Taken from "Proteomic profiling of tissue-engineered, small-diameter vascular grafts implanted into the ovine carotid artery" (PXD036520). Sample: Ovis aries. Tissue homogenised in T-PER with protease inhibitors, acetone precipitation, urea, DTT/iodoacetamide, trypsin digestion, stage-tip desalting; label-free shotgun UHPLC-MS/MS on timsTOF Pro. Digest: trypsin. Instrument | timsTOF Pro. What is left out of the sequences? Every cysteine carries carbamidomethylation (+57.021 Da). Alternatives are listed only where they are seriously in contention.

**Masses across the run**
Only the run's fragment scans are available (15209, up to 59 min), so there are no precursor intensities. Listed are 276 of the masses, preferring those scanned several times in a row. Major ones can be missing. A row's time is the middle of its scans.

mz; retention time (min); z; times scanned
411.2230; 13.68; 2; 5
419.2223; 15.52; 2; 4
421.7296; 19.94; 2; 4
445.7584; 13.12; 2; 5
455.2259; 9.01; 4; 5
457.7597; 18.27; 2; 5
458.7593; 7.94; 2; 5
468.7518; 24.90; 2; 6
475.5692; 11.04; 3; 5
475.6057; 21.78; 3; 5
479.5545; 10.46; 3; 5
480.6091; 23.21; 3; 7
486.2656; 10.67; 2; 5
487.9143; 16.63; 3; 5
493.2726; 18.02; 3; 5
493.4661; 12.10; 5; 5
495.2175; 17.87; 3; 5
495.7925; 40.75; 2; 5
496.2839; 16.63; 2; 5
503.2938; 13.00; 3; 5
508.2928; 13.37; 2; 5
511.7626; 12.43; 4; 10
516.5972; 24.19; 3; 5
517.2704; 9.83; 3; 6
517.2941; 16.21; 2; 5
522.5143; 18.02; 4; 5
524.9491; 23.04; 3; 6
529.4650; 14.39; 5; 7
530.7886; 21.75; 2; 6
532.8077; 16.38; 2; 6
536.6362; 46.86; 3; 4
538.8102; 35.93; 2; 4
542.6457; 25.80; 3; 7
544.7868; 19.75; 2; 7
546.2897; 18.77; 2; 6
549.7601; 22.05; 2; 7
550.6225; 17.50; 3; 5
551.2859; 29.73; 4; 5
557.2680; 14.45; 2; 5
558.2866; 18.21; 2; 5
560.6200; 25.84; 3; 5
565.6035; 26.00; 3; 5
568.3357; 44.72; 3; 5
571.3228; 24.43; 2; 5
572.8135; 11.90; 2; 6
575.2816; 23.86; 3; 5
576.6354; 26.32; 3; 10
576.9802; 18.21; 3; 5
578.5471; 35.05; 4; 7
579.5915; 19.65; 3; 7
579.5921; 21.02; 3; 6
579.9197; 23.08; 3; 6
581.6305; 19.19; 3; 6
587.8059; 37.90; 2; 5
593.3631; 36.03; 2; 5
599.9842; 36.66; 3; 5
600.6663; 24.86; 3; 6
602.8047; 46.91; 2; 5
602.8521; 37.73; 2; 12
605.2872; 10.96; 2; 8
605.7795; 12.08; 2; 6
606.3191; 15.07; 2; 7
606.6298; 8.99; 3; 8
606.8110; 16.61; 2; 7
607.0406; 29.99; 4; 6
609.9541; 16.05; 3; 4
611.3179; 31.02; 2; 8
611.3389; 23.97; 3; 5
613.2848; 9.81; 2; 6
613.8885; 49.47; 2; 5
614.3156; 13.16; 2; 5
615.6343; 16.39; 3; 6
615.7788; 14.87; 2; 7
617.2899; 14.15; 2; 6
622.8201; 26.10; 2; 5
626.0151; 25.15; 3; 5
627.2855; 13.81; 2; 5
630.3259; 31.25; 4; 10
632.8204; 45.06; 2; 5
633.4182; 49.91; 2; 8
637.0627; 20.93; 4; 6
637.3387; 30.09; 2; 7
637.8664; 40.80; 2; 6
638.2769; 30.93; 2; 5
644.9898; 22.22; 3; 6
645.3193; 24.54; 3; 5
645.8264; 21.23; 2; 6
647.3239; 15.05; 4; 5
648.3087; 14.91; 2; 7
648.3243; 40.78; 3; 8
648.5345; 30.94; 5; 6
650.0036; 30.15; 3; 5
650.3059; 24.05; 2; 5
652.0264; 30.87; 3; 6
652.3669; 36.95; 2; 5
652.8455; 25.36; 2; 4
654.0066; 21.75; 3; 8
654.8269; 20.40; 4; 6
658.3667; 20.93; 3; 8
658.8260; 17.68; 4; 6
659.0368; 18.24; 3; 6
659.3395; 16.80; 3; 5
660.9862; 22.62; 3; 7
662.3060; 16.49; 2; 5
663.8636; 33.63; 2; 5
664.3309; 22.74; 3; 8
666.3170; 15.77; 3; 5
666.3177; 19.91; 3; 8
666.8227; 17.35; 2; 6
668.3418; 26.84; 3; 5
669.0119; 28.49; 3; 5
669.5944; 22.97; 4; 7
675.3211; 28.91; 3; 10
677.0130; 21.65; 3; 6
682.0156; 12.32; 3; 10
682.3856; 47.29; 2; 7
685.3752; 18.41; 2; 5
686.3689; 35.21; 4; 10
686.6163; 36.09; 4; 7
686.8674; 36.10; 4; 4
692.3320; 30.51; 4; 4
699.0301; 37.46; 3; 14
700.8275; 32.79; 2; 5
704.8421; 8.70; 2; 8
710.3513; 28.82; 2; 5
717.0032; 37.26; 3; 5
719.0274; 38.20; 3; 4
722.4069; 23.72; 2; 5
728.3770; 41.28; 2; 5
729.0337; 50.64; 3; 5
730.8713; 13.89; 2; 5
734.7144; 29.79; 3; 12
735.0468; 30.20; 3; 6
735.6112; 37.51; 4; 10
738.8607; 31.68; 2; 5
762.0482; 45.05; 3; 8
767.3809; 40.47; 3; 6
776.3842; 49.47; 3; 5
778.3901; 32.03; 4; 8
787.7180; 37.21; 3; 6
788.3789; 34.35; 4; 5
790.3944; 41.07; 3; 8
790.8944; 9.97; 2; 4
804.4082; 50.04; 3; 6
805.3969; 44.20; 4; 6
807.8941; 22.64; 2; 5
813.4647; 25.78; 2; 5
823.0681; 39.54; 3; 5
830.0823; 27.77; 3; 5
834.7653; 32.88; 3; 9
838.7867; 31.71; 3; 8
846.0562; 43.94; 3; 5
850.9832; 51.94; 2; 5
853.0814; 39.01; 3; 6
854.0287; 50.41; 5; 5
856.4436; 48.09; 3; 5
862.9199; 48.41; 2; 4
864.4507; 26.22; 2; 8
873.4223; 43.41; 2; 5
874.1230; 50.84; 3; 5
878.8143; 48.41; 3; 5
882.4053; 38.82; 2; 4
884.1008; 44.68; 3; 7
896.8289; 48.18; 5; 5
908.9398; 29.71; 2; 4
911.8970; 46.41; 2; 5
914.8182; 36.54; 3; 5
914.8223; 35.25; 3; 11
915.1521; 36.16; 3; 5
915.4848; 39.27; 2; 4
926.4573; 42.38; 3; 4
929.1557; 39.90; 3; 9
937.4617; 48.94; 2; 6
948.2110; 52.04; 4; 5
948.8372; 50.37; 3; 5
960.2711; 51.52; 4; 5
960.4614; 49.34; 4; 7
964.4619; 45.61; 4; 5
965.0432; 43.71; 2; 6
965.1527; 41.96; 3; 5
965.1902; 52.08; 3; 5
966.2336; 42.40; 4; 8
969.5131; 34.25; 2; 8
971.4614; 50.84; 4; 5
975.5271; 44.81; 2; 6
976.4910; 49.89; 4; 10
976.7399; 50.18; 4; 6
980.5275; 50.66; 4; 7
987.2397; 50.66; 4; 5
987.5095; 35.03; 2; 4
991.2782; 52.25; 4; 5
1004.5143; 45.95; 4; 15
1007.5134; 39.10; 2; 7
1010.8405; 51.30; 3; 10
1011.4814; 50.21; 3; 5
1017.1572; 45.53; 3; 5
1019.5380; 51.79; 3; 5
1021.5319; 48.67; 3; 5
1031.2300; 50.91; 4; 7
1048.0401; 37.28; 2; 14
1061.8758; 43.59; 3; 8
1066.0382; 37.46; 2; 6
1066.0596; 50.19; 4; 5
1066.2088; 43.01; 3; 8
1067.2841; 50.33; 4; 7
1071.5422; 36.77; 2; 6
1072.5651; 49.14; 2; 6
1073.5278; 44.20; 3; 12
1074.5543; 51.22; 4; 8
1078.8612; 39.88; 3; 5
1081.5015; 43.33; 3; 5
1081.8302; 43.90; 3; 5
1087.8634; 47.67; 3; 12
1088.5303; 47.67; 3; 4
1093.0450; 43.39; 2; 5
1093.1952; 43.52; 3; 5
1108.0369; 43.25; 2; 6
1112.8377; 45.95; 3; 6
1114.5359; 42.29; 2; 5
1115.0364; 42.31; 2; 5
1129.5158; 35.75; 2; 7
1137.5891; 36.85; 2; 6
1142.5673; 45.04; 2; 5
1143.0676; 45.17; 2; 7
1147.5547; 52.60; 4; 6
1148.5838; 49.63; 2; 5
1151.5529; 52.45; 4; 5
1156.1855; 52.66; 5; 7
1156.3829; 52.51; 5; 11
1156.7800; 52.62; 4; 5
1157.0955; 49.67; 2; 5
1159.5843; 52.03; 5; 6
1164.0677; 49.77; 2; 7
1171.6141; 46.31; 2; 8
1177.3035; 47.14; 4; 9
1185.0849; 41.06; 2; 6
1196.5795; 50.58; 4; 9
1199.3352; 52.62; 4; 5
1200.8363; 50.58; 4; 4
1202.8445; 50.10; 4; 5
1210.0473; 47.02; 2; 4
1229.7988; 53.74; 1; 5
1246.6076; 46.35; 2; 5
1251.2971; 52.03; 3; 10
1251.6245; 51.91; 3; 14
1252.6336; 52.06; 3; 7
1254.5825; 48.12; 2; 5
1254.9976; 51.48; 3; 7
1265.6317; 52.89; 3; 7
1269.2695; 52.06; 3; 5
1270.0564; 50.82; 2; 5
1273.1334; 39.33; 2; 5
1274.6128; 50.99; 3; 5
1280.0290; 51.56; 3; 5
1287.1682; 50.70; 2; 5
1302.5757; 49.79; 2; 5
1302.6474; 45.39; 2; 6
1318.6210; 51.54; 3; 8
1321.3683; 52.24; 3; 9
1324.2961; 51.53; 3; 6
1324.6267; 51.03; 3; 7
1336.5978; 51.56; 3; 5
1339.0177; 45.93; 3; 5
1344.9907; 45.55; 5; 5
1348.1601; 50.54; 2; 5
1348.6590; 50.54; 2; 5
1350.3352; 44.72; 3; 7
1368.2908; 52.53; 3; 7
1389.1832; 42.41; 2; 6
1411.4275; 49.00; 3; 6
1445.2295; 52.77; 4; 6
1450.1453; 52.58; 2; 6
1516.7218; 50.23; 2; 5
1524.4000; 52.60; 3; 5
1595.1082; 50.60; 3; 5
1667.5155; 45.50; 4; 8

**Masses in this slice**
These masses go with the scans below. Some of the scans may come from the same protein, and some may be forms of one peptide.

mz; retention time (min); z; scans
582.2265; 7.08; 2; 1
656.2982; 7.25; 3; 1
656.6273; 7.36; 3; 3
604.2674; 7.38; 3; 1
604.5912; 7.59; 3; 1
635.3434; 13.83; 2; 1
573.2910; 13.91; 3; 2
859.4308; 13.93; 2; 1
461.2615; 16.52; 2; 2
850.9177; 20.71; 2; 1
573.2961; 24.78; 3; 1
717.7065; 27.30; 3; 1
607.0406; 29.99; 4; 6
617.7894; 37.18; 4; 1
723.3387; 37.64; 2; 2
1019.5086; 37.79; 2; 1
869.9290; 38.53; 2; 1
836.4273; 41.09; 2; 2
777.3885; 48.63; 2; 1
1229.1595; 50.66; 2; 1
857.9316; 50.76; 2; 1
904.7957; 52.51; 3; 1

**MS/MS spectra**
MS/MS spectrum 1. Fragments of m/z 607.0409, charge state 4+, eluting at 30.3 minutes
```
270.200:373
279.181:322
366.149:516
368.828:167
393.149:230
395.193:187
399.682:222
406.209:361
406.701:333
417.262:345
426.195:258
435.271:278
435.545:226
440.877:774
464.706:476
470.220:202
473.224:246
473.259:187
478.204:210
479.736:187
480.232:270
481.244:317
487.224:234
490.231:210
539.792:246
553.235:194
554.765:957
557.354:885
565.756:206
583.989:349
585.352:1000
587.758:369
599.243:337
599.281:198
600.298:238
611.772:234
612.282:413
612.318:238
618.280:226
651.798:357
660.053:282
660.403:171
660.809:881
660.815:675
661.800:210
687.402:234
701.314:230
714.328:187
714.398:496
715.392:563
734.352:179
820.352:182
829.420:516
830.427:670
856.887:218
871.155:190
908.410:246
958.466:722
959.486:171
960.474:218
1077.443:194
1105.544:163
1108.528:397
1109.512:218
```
Sequences that fit:
1) LRFPAEDEFPDLSGHNNHMAK	99%
From: Creatine kinase B (CKB, A0AC11DGU1)
Fragment annotation: {"600.298": "y5", "714.328": "y6 +N", "426.195": "y7^2 +H", "908.410": "y8 +G", "1108.528": "y10 +LS", "554.765": "y10^2", "612.282": "y11^2 +D", "660.809": "y12^2 +P", "440.877": "y12^3", "734.352": "y13^2 +F", "417.262": "b3 +LRF", "585.352": "b5 +PA", "714.398": "b6 +E", "829.420": "b7 +D", "958.466": "b8 +E", "479.736": "b8^2", "1105.544": "b9 +F", "651.798": "y12-H2O^2", "406.209": "b7-H2O^2", "406.701": "b7-NH3^2", "557.354": "a5"}

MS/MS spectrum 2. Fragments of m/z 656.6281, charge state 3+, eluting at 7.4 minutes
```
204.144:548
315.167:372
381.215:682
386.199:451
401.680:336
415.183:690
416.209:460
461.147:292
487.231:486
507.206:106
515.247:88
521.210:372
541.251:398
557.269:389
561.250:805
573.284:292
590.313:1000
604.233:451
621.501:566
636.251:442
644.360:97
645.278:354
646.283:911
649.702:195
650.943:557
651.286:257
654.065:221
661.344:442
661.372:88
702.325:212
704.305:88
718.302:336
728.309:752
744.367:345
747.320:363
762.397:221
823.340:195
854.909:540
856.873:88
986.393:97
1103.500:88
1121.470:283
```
Sequences that fit:
1) RMQNN[Deamidated]TTDDETAEKEGK	55%
2) RMQN[Deamidated]NTTDDETAEKEGK	20%
From: Caldesmon 1 (CALD1, A0AC11AMB6), if the peptide is right
Fragment annotation (top candidate): {"590.313": "y5", "661.344": "y6 +A", "762.397": "y7 +T", "561.250": "y10^2 +DDE", "416.209": "b3 +RMQ", "645.278": "b5 +NN[Deamidated]", "315.167": "y3-H2O", "573.284": "y5-NH3", "728.309": "b6-H2O", "415.183": "b7-H2O^2", "650.943": "precursor-NH3^3", "461.147": "internal-TDDE"}

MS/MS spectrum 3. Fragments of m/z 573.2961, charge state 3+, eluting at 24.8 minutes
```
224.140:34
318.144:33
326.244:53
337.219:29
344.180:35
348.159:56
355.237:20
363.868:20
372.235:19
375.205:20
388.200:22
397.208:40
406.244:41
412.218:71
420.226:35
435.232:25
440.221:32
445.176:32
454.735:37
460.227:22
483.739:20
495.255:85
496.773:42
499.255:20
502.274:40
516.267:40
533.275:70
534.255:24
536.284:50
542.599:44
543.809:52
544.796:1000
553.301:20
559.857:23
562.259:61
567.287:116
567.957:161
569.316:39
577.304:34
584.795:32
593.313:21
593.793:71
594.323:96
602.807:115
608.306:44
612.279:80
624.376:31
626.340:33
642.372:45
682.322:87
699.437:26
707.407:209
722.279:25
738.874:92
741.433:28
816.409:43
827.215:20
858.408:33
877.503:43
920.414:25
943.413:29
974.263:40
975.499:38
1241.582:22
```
Sequences that fit:
1) QLICDPSYVPDRVR	90%
From: GDP dissociation inhibitor 1 (GDI1, A0AC11C6U4)
Fragment annotation: {"642.372": "y5", "741.433": "y6 +V", "544.796": "y9^2 +PSY", "682.322": "y11^2 +CD", "738.874": "y12^2 +I", "355.237": "b3 +QLI", "536.284": "y9-NH3^2", "593.313": "y10-H2O^2", "593.793": "y10-NH3^2", "224.140": "b2-H2O", "337.219": "b3-H2O", "612.279": "b5-H2O", "567.287": "precursor-H2O^3", "348.159": "internal-PSY"}

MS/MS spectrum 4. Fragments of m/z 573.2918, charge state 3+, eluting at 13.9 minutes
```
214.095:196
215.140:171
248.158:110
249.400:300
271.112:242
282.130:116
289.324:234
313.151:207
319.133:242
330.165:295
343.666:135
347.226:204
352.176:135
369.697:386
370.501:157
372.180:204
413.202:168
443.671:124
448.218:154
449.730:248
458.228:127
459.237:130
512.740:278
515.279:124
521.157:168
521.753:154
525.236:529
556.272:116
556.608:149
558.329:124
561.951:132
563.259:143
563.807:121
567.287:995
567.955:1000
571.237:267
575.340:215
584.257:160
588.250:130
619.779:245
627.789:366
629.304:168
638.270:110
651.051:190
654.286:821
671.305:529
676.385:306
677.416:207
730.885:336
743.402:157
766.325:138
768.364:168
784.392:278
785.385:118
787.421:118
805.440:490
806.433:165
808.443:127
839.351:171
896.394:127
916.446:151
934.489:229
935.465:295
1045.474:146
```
Sequences that fit:
1) QERQELEETEVVTK	99%
From: Caldesmon 1 (CALD1, A0AC11AMB6)
Fragment annotation: {"248.158": "y2 +TK", "347.226": "y3 +V", "575.340": "y5 +EV", "676.385": "y6 +T", "805.440": "y7 +E", "934.489": "y8 +E", "730.885": "y12^2", "671.305": "b5", "784.392": "b6 +L", "521.753": "b8^2 +EE", "215.140": "y4-NH3^2", "787.421": "y7-H2O", "916.446": "y8-H2O", "515.279": "y9-H2O^2", "525.236": "b4-NH3", "654.286": "b5-NH3", "896.394": "b7-NH3", "448.218": "b7-H2O^2", "512.740": "b8-H2O^2", "563.259": "b9-H2O^2", "627.789": "b10-H2O^2", "567.287": "precursor-H2O^3", "330.165": "internal-TEV"}

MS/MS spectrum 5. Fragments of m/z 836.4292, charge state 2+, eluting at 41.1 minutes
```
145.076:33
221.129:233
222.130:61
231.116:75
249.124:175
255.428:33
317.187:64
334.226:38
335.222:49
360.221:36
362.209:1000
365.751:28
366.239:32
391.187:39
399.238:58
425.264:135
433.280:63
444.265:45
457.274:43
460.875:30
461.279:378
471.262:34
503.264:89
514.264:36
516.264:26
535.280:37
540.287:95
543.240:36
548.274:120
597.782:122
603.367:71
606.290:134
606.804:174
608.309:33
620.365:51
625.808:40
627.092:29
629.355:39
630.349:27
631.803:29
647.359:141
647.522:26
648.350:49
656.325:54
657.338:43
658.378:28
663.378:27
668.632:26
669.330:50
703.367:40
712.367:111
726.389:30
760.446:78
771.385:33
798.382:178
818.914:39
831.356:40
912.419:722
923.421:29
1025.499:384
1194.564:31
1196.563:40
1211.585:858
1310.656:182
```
Sequences that fit:
1) TFLVWINEEDHLR	99%
From: Creatine kinase B (CKB, A0AC11DGU1)
Fragment annotation: {"425.264": "y3 +HLR", "540.287": "y4 +D", "669.330": "y5 +E", "798.382": "y6 +E", "912.419": "y7 +N", "1025.499": "y8 +I", "1211.585": "y9 +W", "606.290": "y9^2", "1310.656": "y10 +V", "712.367": "y11^2 +L", "249.124": "b2 +TF", "362.209": "b3 +L", "461.279": "b4 +V", "647.359": "b5 +W", "760.446": "b6 +I", "1194.564": "y9-NH3", "597.782": "y9-NH3^2", "703.367": "y11-H2O^2", "231.116": "b2-H2O", "629.355": "b5-H2O", "221.129": "a2", "433.280": "a4", "399.238": "internal-LVW"}

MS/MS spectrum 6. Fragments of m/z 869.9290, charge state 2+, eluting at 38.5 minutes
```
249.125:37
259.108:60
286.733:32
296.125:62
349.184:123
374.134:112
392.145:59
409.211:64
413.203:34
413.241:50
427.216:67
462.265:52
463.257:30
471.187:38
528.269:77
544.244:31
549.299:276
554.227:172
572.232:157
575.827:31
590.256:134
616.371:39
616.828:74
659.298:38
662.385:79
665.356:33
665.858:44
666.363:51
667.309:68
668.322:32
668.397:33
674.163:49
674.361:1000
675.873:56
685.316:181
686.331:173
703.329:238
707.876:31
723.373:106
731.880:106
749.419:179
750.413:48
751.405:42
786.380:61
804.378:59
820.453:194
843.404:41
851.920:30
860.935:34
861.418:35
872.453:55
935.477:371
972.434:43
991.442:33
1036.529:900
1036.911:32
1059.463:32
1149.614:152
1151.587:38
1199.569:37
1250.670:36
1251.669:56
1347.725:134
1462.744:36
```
Sequences that fit:
1) EFDPTITDASLSLSSR	99%
From: Caldesmon 1 (CALD1, A0AC11AMB6)
Fragment annotation: {"349.184": "y3 +SSR", "462.265": "y4 +L", "549.299": "y5 +S", "662.385": "y6 +L", "749.419": "y7 +S", "820.453": "y8 +A", "935.477": "y9 +D", "1036.529": "y10 +T", "1149.614": "y11 +I", "1250.670": "y12 +T", "1347.725": "y13 +P", "674.361": "y13^2", "1462.744": "y14 +D", "731.880": "y14^2", "392.145": "b3 +EFD", "590.256": "b5 +PT", "703.329": "b6 +I", "804.378": "b7 +T", "616.828": "y12-H2O^2", "665.356": "y13-H2O^2", "665.858": "y13-NH3^2", "723.373": "y14-NH3^2", "259.108": "b2-H2O", "374.134": "b3-H2O", "471.187": "b4-H2O", "572.232": "b5-H2O", "685.316": "b6-H2O", "786.380": "b7-H2O", "972.434": "b9-H2O", "1059.463": "b10-H2O", "249.125": "a2", "860.935": "precursor-H2O^2", "861.418": "precursor-NH3^2", "413.241": "internal-PTIT", "528.269": "internal-PTITD", "666.363": "y13-NH3^2 iso1"}

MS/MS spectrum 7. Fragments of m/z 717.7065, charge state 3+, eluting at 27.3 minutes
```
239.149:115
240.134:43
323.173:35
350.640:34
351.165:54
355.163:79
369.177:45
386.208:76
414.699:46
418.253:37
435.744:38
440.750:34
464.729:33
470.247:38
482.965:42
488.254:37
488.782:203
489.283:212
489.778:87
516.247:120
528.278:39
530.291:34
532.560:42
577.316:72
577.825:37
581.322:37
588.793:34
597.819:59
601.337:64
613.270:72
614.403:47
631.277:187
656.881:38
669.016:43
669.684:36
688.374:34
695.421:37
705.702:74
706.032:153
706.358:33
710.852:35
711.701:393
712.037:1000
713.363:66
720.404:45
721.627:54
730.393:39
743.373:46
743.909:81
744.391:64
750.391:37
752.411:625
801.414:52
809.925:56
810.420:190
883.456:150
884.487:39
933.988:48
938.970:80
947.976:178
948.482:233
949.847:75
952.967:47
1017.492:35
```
Sequences that fit:
1) QKEFDPTITDASLSLSSRR	90%
From: Caldesmon 1 (CALD1, A0AC11AMB6)
Fragment annotation: {"418.253": "y3 +SRR", "488.782": "y9^2", "752.411": "y14^2", "809.925": "y15^2 +D", "883.456": "y16^2 +F", "947.976": "y17^2 +E", "386.208": "b3 +QKE", "488.254": "y4-NH3", "601.337": "y5-NH3", "688.374": "y6-NH3", "801.414": "y15-NH3^2", "938.970": "y17-H2O^2", "239.149": "b2-H2O", "240.134": "b2-NH3", "369.177": "b3-NH3", "516.247": "b4-NH3", "631.277": "b5-NH3", "414.699": "b7-H2O^2", "711.701": "precursor-H2O^3", "712.037": "precursor-NH3^3", "489.283": "y9^2 iso1", "948.482": "y17^2 iso1"}

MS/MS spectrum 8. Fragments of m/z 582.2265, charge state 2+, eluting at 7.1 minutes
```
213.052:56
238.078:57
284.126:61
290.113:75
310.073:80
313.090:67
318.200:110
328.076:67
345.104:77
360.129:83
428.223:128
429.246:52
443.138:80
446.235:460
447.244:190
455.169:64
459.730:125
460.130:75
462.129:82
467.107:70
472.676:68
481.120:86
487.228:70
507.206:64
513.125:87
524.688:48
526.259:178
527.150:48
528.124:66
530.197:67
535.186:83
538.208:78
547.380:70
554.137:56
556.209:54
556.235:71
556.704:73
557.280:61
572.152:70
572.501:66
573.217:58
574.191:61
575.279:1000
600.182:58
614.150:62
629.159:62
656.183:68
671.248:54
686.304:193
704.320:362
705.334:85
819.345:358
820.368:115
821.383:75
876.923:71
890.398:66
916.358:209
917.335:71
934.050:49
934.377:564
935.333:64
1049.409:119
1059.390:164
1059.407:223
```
Sequences that fit:
1) NDDDEEEAAR	99%
From: Caldesmon 1 (CALD1, A0AC11AMB6)
Fragment annotation: {"446.235": "y4", "575.279": "y5 +E", "704.320": "y6 +E", "819.345": "y7 +D", "934.377": "y8 +D", "1049.409": "y9 +D", "345.104": "b3 +NDD", "460.130": "b4 +D", "428.223": "y4-H2O", "686.304": "y6-H2O", "916.358": "y8-H2O", "213.052": "b2-NH3", "328.076": "b3-NH3", "572.152": "b5-NH3", "573.217": "precursor-H2O^2"}

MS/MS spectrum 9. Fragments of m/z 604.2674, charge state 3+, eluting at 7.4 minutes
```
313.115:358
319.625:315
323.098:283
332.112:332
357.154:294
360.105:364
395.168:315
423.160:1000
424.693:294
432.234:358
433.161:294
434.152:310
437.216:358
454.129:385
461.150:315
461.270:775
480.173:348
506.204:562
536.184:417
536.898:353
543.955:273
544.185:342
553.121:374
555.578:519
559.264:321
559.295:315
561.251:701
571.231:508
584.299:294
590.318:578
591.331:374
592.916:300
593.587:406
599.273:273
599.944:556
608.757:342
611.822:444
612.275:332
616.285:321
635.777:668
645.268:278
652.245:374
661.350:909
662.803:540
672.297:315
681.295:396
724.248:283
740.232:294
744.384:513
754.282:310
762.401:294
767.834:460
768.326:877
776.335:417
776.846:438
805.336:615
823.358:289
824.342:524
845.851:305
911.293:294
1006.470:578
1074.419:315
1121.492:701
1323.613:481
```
Sequences that fit:
1) MQNNTTDDETAEKEGK	90%
From: Caldesmon 1 (CALD1, A0AC11AMB6)
Fragment annotation: {"461.270": "y4", "590.318": "y5 +E", "661.350": "y6 +A", "762.401": "y7 +T", "1006.470": "y9 +DE", "1121.492": "y10 +D", "561.251": "y10^2", "1323.613": "y12 +TT", "776.335": "y14^2 +NN", "744.384": "y7-H2O", "437.216": "y8-H2O^2", "767.834": "y14-NH3^2", "571.231": "b5-H2O", "357.154": "internal-QNN", "360.105": "internal-DDE", "461.150": "internal-TDDE"}

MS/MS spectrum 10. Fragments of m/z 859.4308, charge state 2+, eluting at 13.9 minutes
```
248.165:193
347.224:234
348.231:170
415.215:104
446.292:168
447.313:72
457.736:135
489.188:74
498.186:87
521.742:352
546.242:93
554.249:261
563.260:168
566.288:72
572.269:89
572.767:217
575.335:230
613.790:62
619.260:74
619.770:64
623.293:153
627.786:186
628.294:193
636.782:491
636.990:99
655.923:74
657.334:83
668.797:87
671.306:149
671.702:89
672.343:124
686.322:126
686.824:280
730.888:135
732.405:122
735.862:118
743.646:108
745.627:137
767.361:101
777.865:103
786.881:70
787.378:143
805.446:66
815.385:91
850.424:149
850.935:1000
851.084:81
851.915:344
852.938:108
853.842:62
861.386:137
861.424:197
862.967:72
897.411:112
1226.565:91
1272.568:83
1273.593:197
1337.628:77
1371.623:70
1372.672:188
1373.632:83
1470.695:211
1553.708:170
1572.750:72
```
Same neutral mass as scan 4, at another charge and at about the same time. The peaks in common include scan 4's b5, b8^2, y2, y3, y5, y7 and y12^2.
Sequences that fit:
1) QERQELEETEVVTK	99%
From: Caldesmon 1 (CALD1, A0AC11AMB6)
Fragment annotation: {"248.165": "y2 +TK", "347.224": "y3 +V", "446.292": "y4 +V", "575.335": "y5 +E", "805.446": "y7 +ET", "730.888": "y12^2", "671.306": "b5", "521.742": "b8^2 +LEE", "572.269": "b9^2 +T", "1272.568": "b10 +E", "636.782": "b10^2", "1371.623": "b11 +V", "686.322": "b11^2", "1470.695": "b12 +V", "735.862": "b12^2", "1572.750": "y13-NH3", "786.881": "y13-NH3^2", "767.361": "b6-NH3", "563.260": "b9-H2O^2", "627.786": "b10-H2O^2", "777.865": "b13-NH3^2", "850.424": "precursor-H2O^2", "850.935": "precursor-NH3^2"}

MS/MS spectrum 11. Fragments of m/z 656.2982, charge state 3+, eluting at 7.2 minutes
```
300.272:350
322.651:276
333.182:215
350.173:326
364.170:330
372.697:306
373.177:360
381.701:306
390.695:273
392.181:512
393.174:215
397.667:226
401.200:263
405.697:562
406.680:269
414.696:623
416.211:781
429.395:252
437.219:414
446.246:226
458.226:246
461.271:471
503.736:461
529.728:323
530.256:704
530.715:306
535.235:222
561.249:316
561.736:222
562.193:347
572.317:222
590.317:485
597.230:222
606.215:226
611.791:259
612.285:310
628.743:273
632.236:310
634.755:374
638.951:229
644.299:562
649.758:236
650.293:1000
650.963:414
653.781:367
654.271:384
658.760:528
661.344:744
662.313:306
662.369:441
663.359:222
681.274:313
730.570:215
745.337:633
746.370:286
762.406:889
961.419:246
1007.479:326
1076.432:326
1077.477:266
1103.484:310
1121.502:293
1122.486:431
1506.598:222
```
Compared with scan 9, this peptide measures about 156.09 Da heavier. The peaks in common include scan 9's y4, y5, y6, y7, y10 and y10^2.
Sequences that fit:
1) RMQNNTTDDETAEKEGK	99%
From: Caldesmon 1 (CALD1, A0AC11AMB6)
Fragment annotation: {"333.182": "y3 +EGK", "461.271": "y4 +K", "590.317": "y5 +E", "661.344": "y6 +A", "762.406": "y7 +T", "381.701": "y7^2", "503.736": "y9^2 +DE", "1121.502": "y10 +D", "561.249": "y10^2", "416.211": "b3 +RMQ", "530.256": "b4 +N", "644.299": "b5 +N", "322.651": "b5^2", "745.337": "b6 +T", "373.177": "b6^2", "961.419": "b8 +TD", "1076.432": "b9 +D", "653.781": "b11^2 +ET", "1506.598": "b13 +AE", "372.697": "y7-H2O^2", "437.219": "y8-H2O^2", "1103.484": "y10-H2O", "364.170": "b6-H2O^2", "414.696": "b7-H2O^2", "529.728": "b9-H2O^2", "650.293": "precursor-H2O^3", "458.226": "internal-AEKE"}

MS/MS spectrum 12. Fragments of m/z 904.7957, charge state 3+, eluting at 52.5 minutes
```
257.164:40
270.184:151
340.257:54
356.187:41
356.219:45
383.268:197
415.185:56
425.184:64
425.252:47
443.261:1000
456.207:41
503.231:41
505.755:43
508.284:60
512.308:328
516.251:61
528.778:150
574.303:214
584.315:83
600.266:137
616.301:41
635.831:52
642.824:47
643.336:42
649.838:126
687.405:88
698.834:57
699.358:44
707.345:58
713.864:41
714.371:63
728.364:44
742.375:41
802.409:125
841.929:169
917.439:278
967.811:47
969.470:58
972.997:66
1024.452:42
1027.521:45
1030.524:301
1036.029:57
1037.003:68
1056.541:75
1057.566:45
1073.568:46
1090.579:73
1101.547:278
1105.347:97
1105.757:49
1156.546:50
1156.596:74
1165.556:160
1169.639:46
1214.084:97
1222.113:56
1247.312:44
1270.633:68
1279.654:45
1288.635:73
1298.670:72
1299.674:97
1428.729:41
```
Sequences that fit:
1) [Carbamyl]-LLIEMEQRLEQGQAIDDLMPAQK	85%
From: Creatine kinase B (CKB, A0AC11DGU1)
Fragment annotation: {"443.261": "y4", "574.303": "y5 +M", "802.409": "y7 +DL", "917.439": "y8 +D", "1030.524": "y9 +I", "1101.547": "y10 +A", "1165.556": "y20^2", "1222.113": "y21^2 +I", "270.184": "b2 +[Carbamyl]-LL", "383.268": "b3 +I", "512.308": "b4 +E", "643.336": "b5 +M", "1056.541": "b8 +EQR", "528.778": "b8^2", "1169.639": "b9 +L", "1298.670": "b10 +E", "649.838": "b10^2", "713.864": "b11^2 +Q", "742.375": "b12^2 +G", "841.929": "b14^2 +QA", "425.252": "y4-H2O", "698.834": "y13-H2O^2", "1156.546": "y20-H2O^2", "356.219": "internal-LIE", "415.185": "internal-AIDD", "714.371": "b11^2 iso1", "1299.674": "b10 iso1"}

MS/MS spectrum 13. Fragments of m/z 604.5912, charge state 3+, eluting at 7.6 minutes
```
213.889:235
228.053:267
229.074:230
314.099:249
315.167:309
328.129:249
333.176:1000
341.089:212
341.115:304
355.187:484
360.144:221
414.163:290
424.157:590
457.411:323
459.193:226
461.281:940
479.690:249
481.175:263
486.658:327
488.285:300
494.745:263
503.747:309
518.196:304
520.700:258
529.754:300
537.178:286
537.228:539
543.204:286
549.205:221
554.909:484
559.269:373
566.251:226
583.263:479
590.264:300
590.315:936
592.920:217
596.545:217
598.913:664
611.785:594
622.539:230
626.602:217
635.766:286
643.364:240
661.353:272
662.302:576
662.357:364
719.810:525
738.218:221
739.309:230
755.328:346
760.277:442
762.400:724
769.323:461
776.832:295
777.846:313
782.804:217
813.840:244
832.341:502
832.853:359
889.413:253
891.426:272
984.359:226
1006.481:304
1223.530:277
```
Against scan 9, this peptide measures about 0.97 Da heavier. Shared peaks include scan 9's y4, y5, y6, y7 and y9. Moved by the same mass, divided by the ion's charge: scan 9's y14^2 to 776.832.
Sequences that fit:
1) MQNN[Deamidated]TTDDETAEKEGK	85%
2) MQN[Deamidated]NTTDDETAEKEGK	10%
The site of the modification is ambiguous.
From: Caldesmon 1 (CALD1, A0AC11AMB6)
Fragment annotation (top candidate): {"333.176": "y3 +EGK", "461.281": "y4 +K", "590.315": "y5 +E", "661.353": "y6 +A", "762.400": "y7 +T", "891.426": "y8 +E", "1006.481": "y9 +D", "503.747": "y9^2", "611.785": "y11^2 +TD", "662.302": "y12^2 +T", "719.810": "y13^2 +N[Deamidated]", "776.832": "y14^2 +N", "315.167": "y3-H2O", "832.341": "y15-NH3^2", "598.913": "precursor-NH3^3"}

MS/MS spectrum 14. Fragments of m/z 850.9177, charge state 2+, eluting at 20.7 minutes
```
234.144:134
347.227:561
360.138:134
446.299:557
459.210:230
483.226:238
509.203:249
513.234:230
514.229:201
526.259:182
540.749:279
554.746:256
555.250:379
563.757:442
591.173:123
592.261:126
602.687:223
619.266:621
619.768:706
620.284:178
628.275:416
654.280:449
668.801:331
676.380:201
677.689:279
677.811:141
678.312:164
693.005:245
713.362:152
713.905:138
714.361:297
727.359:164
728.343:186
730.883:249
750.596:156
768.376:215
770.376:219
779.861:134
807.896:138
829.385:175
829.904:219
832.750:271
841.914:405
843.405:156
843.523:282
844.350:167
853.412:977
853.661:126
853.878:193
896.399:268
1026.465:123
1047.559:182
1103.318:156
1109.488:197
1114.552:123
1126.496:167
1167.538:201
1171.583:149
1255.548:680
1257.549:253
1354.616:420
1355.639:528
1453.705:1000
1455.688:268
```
Against scan 10, the neutral mass is about 17.03 Da lighter. Shared peaks include that scan's y3, y4 and y12^2. Shifted by that mass, divided by the ion's charge: scan 10's b5 to 654.280, b8^2 to 513.234, b9^2 to 563.757, b10 to 1255.548, b10^2 to 628.275.
Sequences that fit:
1) [Gln->pyro-Glu]-QERQELEETEVVTK	99%
From: Caldesmon 1 (CALD1, A0AC11AMB6)
Fragment annotation: {"347.227": "y3 +VTK", "446.299": "y4 +V", "676.380": "y6 +TE", "1047.559": "y9 +LEE", "730.883": "y12^2 +RQE", "654.280": "b5", "896.399": "b7 +LE", "513.234": "b8^2 +E", "1126.496": "b9 +T", "563.757": "b9^2", "1255.548": "b10 +E", "628.275": "b10^2", "1354.616": "b11 +V", "677.811": "b11^2", "1453.705": "b12 +V", "1109.488": "b9-NH3", "554.746": "b9-H2O^2", "555.250": "b9-NH3^2", "619.266": "b10-H2O^2", "619.768": "b10-NH3^2", "668.801": "b11-H2O^2", "841.914": "precursor-H2O^2", "459.210": "internal-ETEV", "678.312": "b11^2 iso1"}

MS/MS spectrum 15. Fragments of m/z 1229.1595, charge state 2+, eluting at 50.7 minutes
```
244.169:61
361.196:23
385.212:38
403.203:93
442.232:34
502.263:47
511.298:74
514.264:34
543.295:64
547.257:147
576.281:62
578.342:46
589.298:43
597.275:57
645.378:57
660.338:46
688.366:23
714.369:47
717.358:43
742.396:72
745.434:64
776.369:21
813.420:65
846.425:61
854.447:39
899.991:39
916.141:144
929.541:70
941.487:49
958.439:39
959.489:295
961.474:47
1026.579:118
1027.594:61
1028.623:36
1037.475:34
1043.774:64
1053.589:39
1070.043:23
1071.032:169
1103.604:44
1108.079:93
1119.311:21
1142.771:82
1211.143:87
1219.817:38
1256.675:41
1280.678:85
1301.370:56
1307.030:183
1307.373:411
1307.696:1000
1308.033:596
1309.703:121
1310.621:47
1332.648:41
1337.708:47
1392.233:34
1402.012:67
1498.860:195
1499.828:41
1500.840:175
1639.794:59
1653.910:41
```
Sequences that fit:
1) IAAFADAAVEPIDFPIAPAYAVPK	90%
From: Acetyl-CoA acetyltransferase 1 (ACAT1, A0AC11ET03)
Fragment annotation: {"244.169": "y2 +PK", "745.434": "y7", "929.541": "y9 +IA", "1026.579": "y10 +P", "1498.860": "y14", "589.298": "b6", "660.338": "b7 +A", "959.489": "b10 +AVE", "941.487": "b10-H2O"}

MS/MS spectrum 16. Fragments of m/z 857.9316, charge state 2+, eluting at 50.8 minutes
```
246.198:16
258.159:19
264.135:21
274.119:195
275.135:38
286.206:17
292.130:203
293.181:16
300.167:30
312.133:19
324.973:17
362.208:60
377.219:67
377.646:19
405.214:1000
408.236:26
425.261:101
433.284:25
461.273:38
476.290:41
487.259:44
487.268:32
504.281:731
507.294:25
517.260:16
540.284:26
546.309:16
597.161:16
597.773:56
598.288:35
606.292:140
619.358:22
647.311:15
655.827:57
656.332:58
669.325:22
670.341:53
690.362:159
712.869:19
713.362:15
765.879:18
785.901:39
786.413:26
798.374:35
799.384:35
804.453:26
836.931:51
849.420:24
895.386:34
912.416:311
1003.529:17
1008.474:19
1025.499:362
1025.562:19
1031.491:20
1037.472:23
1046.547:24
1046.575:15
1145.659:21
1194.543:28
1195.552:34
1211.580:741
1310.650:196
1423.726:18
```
Against scan 5, this peptide measures about 43.00 Da heavier. Shared peaks include that scan's y4, y5, y6, y7, y8, y9, y9^2 and y10. Shifted by that mass: scan 5's b2 to 292.130, b3 to 405.214, b4 to 504.281, b5 to 690.362.
Sequences that fit:
1) [Carbamyl]-TFLVWINEEDHLR	90%
From: Creatine kinase B (CKB, A0AC11DGU1)
Fragment annotation: {"425.261": "y3 +HLR", "540.284": "y4 +D", "669.325": "y5 +E", "798.374": "y6 +E", "912.416": "y7 +N", "1025.499": "y8 +I", "1211.580": "y9 +W", "606.292": "y9^2", "1310.650": "y10 +V", "655.827": "y10^2", "1423.726": "y11 +L", "785.901": "y12^2 +F", "292.130": "b2 +[Carbamyl]-TF", "405.214": "b3 +L", "504.281": "b4 +V", "690.362": "b5 +W", "408.236": "y3-NH3", "895.386": "y7-NH3", "1008.474": "y8-NH3", "1194.543": "y9-NH3", "597.773": "y9-NH3^2", "647.311": "y10-NH3^2", "274.119": "b2-H2O", "264.135": "a2", "377.219": "a3", "476.290": "a4", "849.420": "precursor-NH3^2", "546.309": "internal-FLVW", "656.332": "y10^2 iso1", "799.384": "y6 iso1", "1195.552": "y9-NH3 iso1"}

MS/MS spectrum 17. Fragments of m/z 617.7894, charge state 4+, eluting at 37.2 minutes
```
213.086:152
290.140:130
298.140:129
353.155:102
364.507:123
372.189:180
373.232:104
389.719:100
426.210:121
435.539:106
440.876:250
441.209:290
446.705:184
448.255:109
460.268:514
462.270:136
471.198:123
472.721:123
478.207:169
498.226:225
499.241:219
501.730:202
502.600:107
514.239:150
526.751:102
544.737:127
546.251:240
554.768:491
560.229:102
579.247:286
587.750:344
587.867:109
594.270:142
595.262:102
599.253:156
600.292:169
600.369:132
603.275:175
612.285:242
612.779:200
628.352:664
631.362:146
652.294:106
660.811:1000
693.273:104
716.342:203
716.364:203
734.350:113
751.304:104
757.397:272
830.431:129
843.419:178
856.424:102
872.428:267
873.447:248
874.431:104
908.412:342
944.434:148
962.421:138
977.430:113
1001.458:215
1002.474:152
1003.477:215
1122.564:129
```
Relative to scan 1, the neutral mass is about 42.99 Da heavier. The peaks in common include scan 1's y5, y8, y10^2, y11^2, y12^2, y12^3 and y13^2. Shifted by that mass: scan 1's b3 to 460.268, b5 to 628.352, b6 to 757.397, b7 to 872.428, b8 to 1001.458.
Sequences that fit:
1) [Carbamyl]-LRFPAEDEFPDLSGHNNHMAK	85%
From: Creatine kinase B (CKB, A0AC11DGU1)
Fragment annotation: {"600.292": "y5", "908.412": "y8 +GHN", "498.226": "y9^2 +S", "554.768": "y10^2 +L", "612.285": "y11^2 +D", "660.811": "y12^2 +P", "440.876": "y12^3", "734.350": "y13^2 +F", "460.268": "b3 +[Carbamyl]-LRF", "628.352": "b5 +PA", "757.397": "b6 +E", "872.428": "b7 +D", "1001.458": "b8 +E", "977.430": "y9-H2O", "546.251": "y10-NH3^2", "603.275": "y11-H2O^2", "652.294": "y12-NH3^2", "213.086": "internal-PD", "298.140": "internal-PAE", "441.209": "y12^3 iso1"}

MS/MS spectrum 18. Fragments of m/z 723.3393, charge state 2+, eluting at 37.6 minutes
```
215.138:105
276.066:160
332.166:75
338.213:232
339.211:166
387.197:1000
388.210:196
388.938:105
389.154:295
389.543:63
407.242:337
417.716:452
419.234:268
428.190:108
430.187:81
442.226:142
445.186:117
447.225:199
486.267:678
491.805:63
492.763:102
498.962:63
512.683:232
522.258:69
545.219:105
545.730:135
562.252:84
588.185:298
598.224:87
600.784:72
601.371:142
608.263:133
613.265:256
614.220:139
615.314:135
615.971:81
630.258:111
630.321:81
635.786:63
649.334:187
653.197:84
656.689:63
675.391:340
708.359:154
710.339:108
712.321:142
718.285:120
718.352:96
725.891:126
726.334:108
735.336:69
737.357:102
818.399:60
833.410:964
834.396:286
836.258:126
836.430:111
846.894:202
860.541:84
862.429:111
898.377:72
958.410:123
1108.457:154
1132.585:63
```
Sequences that fit:
1) [Gln->pyro-Glu]-QLICDPSYVPDR	90%
From: GDP dissociation inhibitor 1 (GDI1, A0AC11C6U4)
Fragment annotation: {"387.197": "y3 +PDR", "486.267": "y4 +V", "649.334": "y5 +Y", "833.410": "y7 +PS", "1108.457": "y9 +CD", "338.213": "b3 +[Gln->pyro-Glu]-QLI", "613.265": "b5 +CD", "718.352": "y6-H2O", "545.730": "y9-H2O^2", "447.225": "internal-PSYV"}

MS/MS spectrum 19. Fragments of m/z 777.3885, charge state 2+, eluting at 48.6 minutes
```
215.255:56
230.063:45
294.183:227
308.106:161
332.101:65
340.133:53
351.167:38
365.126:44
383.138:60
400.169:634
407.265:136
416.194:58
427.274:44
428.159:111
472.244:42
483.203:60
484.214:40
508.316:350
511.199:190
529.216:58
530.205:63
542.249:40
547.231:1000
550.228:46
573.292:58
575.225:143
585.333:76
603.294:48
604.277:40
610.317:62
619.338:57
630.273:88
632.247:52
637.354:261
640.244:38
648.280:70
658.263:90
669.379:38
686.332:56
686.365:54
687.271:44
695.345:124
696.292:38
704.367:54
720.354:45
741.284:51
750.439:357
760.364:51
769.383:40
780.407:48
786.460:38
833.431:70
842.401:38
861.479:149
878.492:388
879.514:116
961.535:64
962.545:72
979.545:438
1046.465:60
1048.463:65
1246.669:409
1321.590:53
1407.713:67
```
Sequences that fit:
1) FCN[Ammonia-loss]GLTQIETLFK	70%
From: Creatine kinase B (CKB, A0AC11DGU1), if the peptide is right
Fragment annotation: {"294.183": "y2 +FK", "407.265": "y3 +L", "508.316": "y4 +T", "637.354": "y5 +E", "750.439": "y6 +I", "878.492": "y7 +Q", "979.545": "y8 +T", "1246.669": "y11 +N[Ammonia-loss]GL", "308.106": "b2 +FC", "575.225": "b5 +N[Ammonia-loss]GL", "1046.465": "b9", "619.338": "y5-H2O", "861.479": "y7-NH3", "961.535": "y8-H2O", "695.345": "y12-NH3^2", "658.263": "b6-H2O", "547.231": "a5", "428.159": "internal-CN[Ammonia-loss]GL", "962.545": "y8-H2O iso1"}

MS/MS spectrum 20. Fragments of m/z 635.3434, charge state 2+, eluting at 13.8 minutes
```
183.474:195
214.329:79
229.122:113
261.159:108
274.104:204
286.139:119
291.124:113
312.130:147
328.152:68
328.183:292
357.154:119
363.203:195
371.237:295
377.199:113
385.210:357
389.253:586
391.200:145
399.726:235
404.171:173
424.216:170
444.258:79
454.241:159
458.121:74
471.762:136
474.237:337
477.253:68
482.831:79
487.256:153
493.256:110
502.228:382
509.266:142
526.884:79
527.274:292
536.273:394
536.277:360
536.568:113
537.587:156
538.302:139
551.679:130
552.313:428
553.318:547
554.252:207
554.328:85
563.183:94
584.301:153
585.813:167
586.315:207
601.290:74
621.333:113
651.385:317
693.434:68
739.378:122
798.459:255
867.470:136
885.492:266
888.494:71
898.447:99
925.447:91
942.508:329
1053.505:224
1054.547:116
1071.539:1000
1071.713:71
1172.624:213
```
Sequences that fit:
1) VVEGSFVYKGGK	99%
From: GDP dissociation inhibitor 1 (GDI1, A0AC11C6U4)
Fragment annotation: {"261.159": "y3 +GGK", "389.253": "y4 +K", "552.313": "y5 +Y", "651.385": "y6 +V", "798.459": "y7 +F", "399.726": "y7^2", "885.492": "y8 +S", "942.508": "y9 +G", "471.762": "y9^2", "1071.539": "y10 +E", "536.277": "y10^2", "585.813": "y11^2 +V", "328.183": "b3 +VVE", "385.210": "b4 +G", "867.470": "y8-H2O", "527.274": "y10-H2O^2", "601.290": "b6-H2O", "274.104": "internal-EGS", "286.139": "internal-VEG", "391.200": "internal-GSFV", "538.302": "internal-FVYK", "586.315": "y11^2 iso1"}

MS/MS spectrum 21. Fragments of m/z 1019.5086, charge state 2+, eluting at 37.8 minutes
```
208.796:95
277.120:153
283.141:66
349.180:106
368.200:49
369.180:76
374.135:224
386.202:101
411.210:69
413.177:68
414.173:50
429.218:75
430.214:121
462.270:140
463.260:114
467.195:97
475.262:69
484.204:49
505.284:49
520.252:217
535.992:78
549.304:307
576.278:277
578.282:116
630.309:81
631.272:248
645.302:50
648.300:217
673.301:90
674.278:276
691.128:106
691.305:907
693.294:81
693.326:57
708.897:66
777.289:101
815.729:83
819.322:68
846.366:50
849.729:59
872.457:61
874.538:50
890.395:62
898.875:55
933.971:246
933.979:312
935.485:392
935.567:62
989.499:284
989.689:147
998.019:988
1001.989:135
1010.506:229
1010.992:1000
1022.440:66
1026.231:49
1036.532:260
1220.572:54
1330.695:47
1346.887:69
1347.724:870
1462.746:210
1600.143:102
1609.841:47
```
Relative to scan 6, this peptide measures about 299.16 Da heavier. The peaks in common include scan 6's y3, y4, y5, y9, y10, y13 and y14. Shifted by that mass: that scan's b3 to 691.305 (b5 here).
Sequences that fit:
1) [Carbamyl]-QKEFDPTITDASLSLSSR	90%
From: Caldesmon 1 (CALD1, A0AC11AMB6)
Fragment annotation: {"349.180": "y3 +SSR", "462.270": "y4 +L", "549.304": "y5 +S", "935.485": "y9", "1036.532": "y10 +T", "1347.724": "y13 +PTI", "1462.746": "y14 +D", "933.979": "y17^2 +KEF", "576.278": "b4", "691.305": "b5 +D", "645.302": "b11^2", "1330.695": "y13-NH3", "283.141": "b2-NH3", "673.301": "b5-H2O", "674.278": "b5-NH3", "1010.506": "precursor-H2O^2", "1010.992": "precursor-NH3^2", "277.120": "internal-EF"}

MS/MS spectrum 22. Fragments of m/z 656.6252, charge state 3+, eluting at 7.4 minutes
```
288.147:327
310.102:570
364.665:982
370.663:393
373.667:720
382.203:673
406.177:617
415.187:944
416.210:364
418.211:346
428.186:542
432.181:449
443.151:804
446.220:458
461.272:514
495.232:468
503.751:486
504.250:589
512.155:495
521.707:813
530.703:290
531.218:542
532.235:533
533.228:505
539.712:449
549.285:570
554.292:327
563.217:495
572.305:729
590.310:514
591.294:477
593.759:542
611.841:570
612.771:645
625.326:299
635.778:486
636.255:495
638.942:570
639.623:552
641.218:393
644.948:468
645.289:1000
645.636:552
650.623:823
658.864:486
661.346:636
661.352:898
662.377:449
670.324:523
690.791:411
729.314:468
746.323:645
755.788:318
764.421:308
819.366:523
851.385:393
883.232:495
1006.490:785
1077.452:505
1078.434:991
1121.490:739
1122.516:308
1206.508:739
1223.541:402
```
Against scan 11, this peptide measures about 0.98 Da heavier. Recurring here: scan 11's b3, y4, y5, y6 and y10. Moved by the same mass, divided by the ion's charge: that scan's b5 to 645.289, b6 to 746.323, b6^2 to 373.667.
Sequences that fit:
1) RMQNN[Deamidated]TTDDETAEKEGK	60%
2) RMQN[Deamidated]NTTDDETAEKEGK	30%
3) RMQ[Deamidated]NNTTDDETAEKEGK	5%
The site of the modification is ambiguous.
From: Caldesmon 1 (CALD1, A0AC11AMB6)
Fragment annotation (top candidate): {"461.272": "y4", "590.310": "y5 +E", "661.352": "y6 +A", "446.220": "y8^2 +ET", "1121.490": "y10 +DD", "288.147": "b2 +RM", "416.210": "b3 +Q", "645.289": "b5 +NN[Deamidated]", "746.323": "b6 +T", "373.667": "b6^2", "572.305": "y5-H2O", "495.232": "y9-NH3^2", "364.665": "b6-H2O^2", "415.187": "b7-H2O^2", "530.703": "b9-NH3^2", "650.623": "precursor-H2O^3"}

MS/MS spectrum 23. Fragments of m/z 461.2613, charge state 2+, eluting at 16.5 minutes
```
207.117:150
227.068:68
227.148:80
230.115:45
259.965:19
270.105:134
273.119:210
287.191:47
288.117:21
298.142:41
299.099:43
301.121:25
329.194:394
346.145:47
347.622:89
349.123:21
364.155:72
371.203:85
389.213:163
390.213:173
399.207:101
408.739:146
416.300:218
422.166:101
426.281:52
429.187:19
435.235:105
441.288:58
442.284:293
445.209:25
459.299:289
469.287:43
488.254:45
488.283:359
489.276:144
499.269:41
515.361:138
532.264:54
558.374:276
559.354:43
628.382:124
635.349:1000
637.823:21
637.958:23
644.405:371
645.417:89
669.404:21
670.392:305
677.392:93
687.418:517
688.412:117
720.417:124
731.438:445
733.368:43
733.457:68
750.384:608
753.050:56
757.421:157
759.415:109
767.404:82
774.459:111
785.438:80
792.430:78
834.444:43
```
Sequences that fit:
1) FSEVLK[Carbamyl]R	90%
From: Creatine kinase B (CKB, A0AC11DGU1)
Fragment annotation: {"459.299": "y3 +LK[Carbamyl]R", "558.374": "y4 +V", "687.418": "y5 +E", "774.459": "y6 +S", "364.155": "b3 +FSE", "329.194": "y2-NH3", "442.284": "y3-NH3", "669.404": "y5-H2O", "670.392": "y5-NH3", "757.421": "y6-NH3", "346.145": "b3-H2O", "445.209": "b4-H2O"}

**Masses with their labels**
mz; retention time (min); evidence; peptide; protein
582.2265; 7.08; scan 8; NDDDEEEAAR; CALD1
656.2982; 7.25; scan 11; RMQNNTTDDETAEKEGK; CALD1
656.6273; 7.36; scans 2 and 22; RMQNN[Deamidated]TTDDETAEKEGK (site uncertain); CALD1
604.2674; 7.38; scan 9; MQNNTTDDETAEKEGK; CALD1
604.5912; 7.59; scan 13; MQNN[Deamidated]TTDDETAEKEGK (site uncertain); CALD1
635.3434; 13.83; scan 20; VVEGSFVYKGGK; GDI1
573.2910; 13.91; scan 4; QERQELEETEVVTK; CALD1
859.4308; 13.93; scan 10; QERQELEETEVVTK; CALD1
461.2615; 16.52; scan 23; FSEVLK[Carbamyl]R; CKB
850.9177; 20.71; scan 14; [Gln->pyro-Glu]-QERQELEETEVVTK; CALD1
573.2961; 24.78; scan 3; QLICDPSYVPDRVR; GDI1
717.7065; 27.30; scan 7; QKEFDPTITDASLSLSSRR; CALD1
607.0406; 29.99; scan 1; LRFPAEDEFPDLSGHNNHMAK; CKB
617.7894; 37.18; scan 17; [Carbamyl]-LRFPAEDEFPDLSGHNNHMAK; CKB
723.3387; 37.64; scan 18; [Gln->pyro-Glu]-QLICDPSYVPDR; GDI1
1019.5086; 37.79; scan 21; [Carbamyl]-QKEFDPTITDASLSLSSR; CALD1
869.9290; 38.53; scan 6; EFDPTITDASLSLSSR; CALD1
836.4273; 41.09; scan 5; TFLVWINEEDHLR; CKB
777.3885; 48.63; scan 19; FCN[Ammonia-loss]GLTQIETLFK (uncertain); CKB, if the peptide is right
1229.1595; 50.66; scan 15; IAAFADAAVEPIDFPIAPAYAVPK; ACAT1
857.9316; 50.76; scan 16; [Carbamyl]-TFLVWINEEDHLR; CKB
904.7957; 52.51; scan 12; [Carbamyl]-LLIEMEQRLEQGQAIDDLMPAQK; CKB

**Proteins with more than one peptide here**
- Scans 1, 5, 12, 16, 17 and 23: 4 peptides of Creatine kinase B (CKB, A0AC11DGU1). These scans cover residues 67-87, 279-291, 363-369 and 414-436 of its 436 residues. Scan 19 may belong here too.
- Scans 3, 18 and 20: 3 peptides of GDP dissociation inhibitor 1 (GDI1, A0AC11C6U4). These scans cover residues 104-115 and 279-292 of its 447 residues.
- Scans 4, 6, 7, 8, 9, 10, 11, 13, 14, 21 and 22: 7 peptides of Caldesmon 1 (CALD1, A0AC11AMB6). These scans cover residues 24-33, 112-146 and 151-164 of its 783 residues. Scan 2 may belong here too.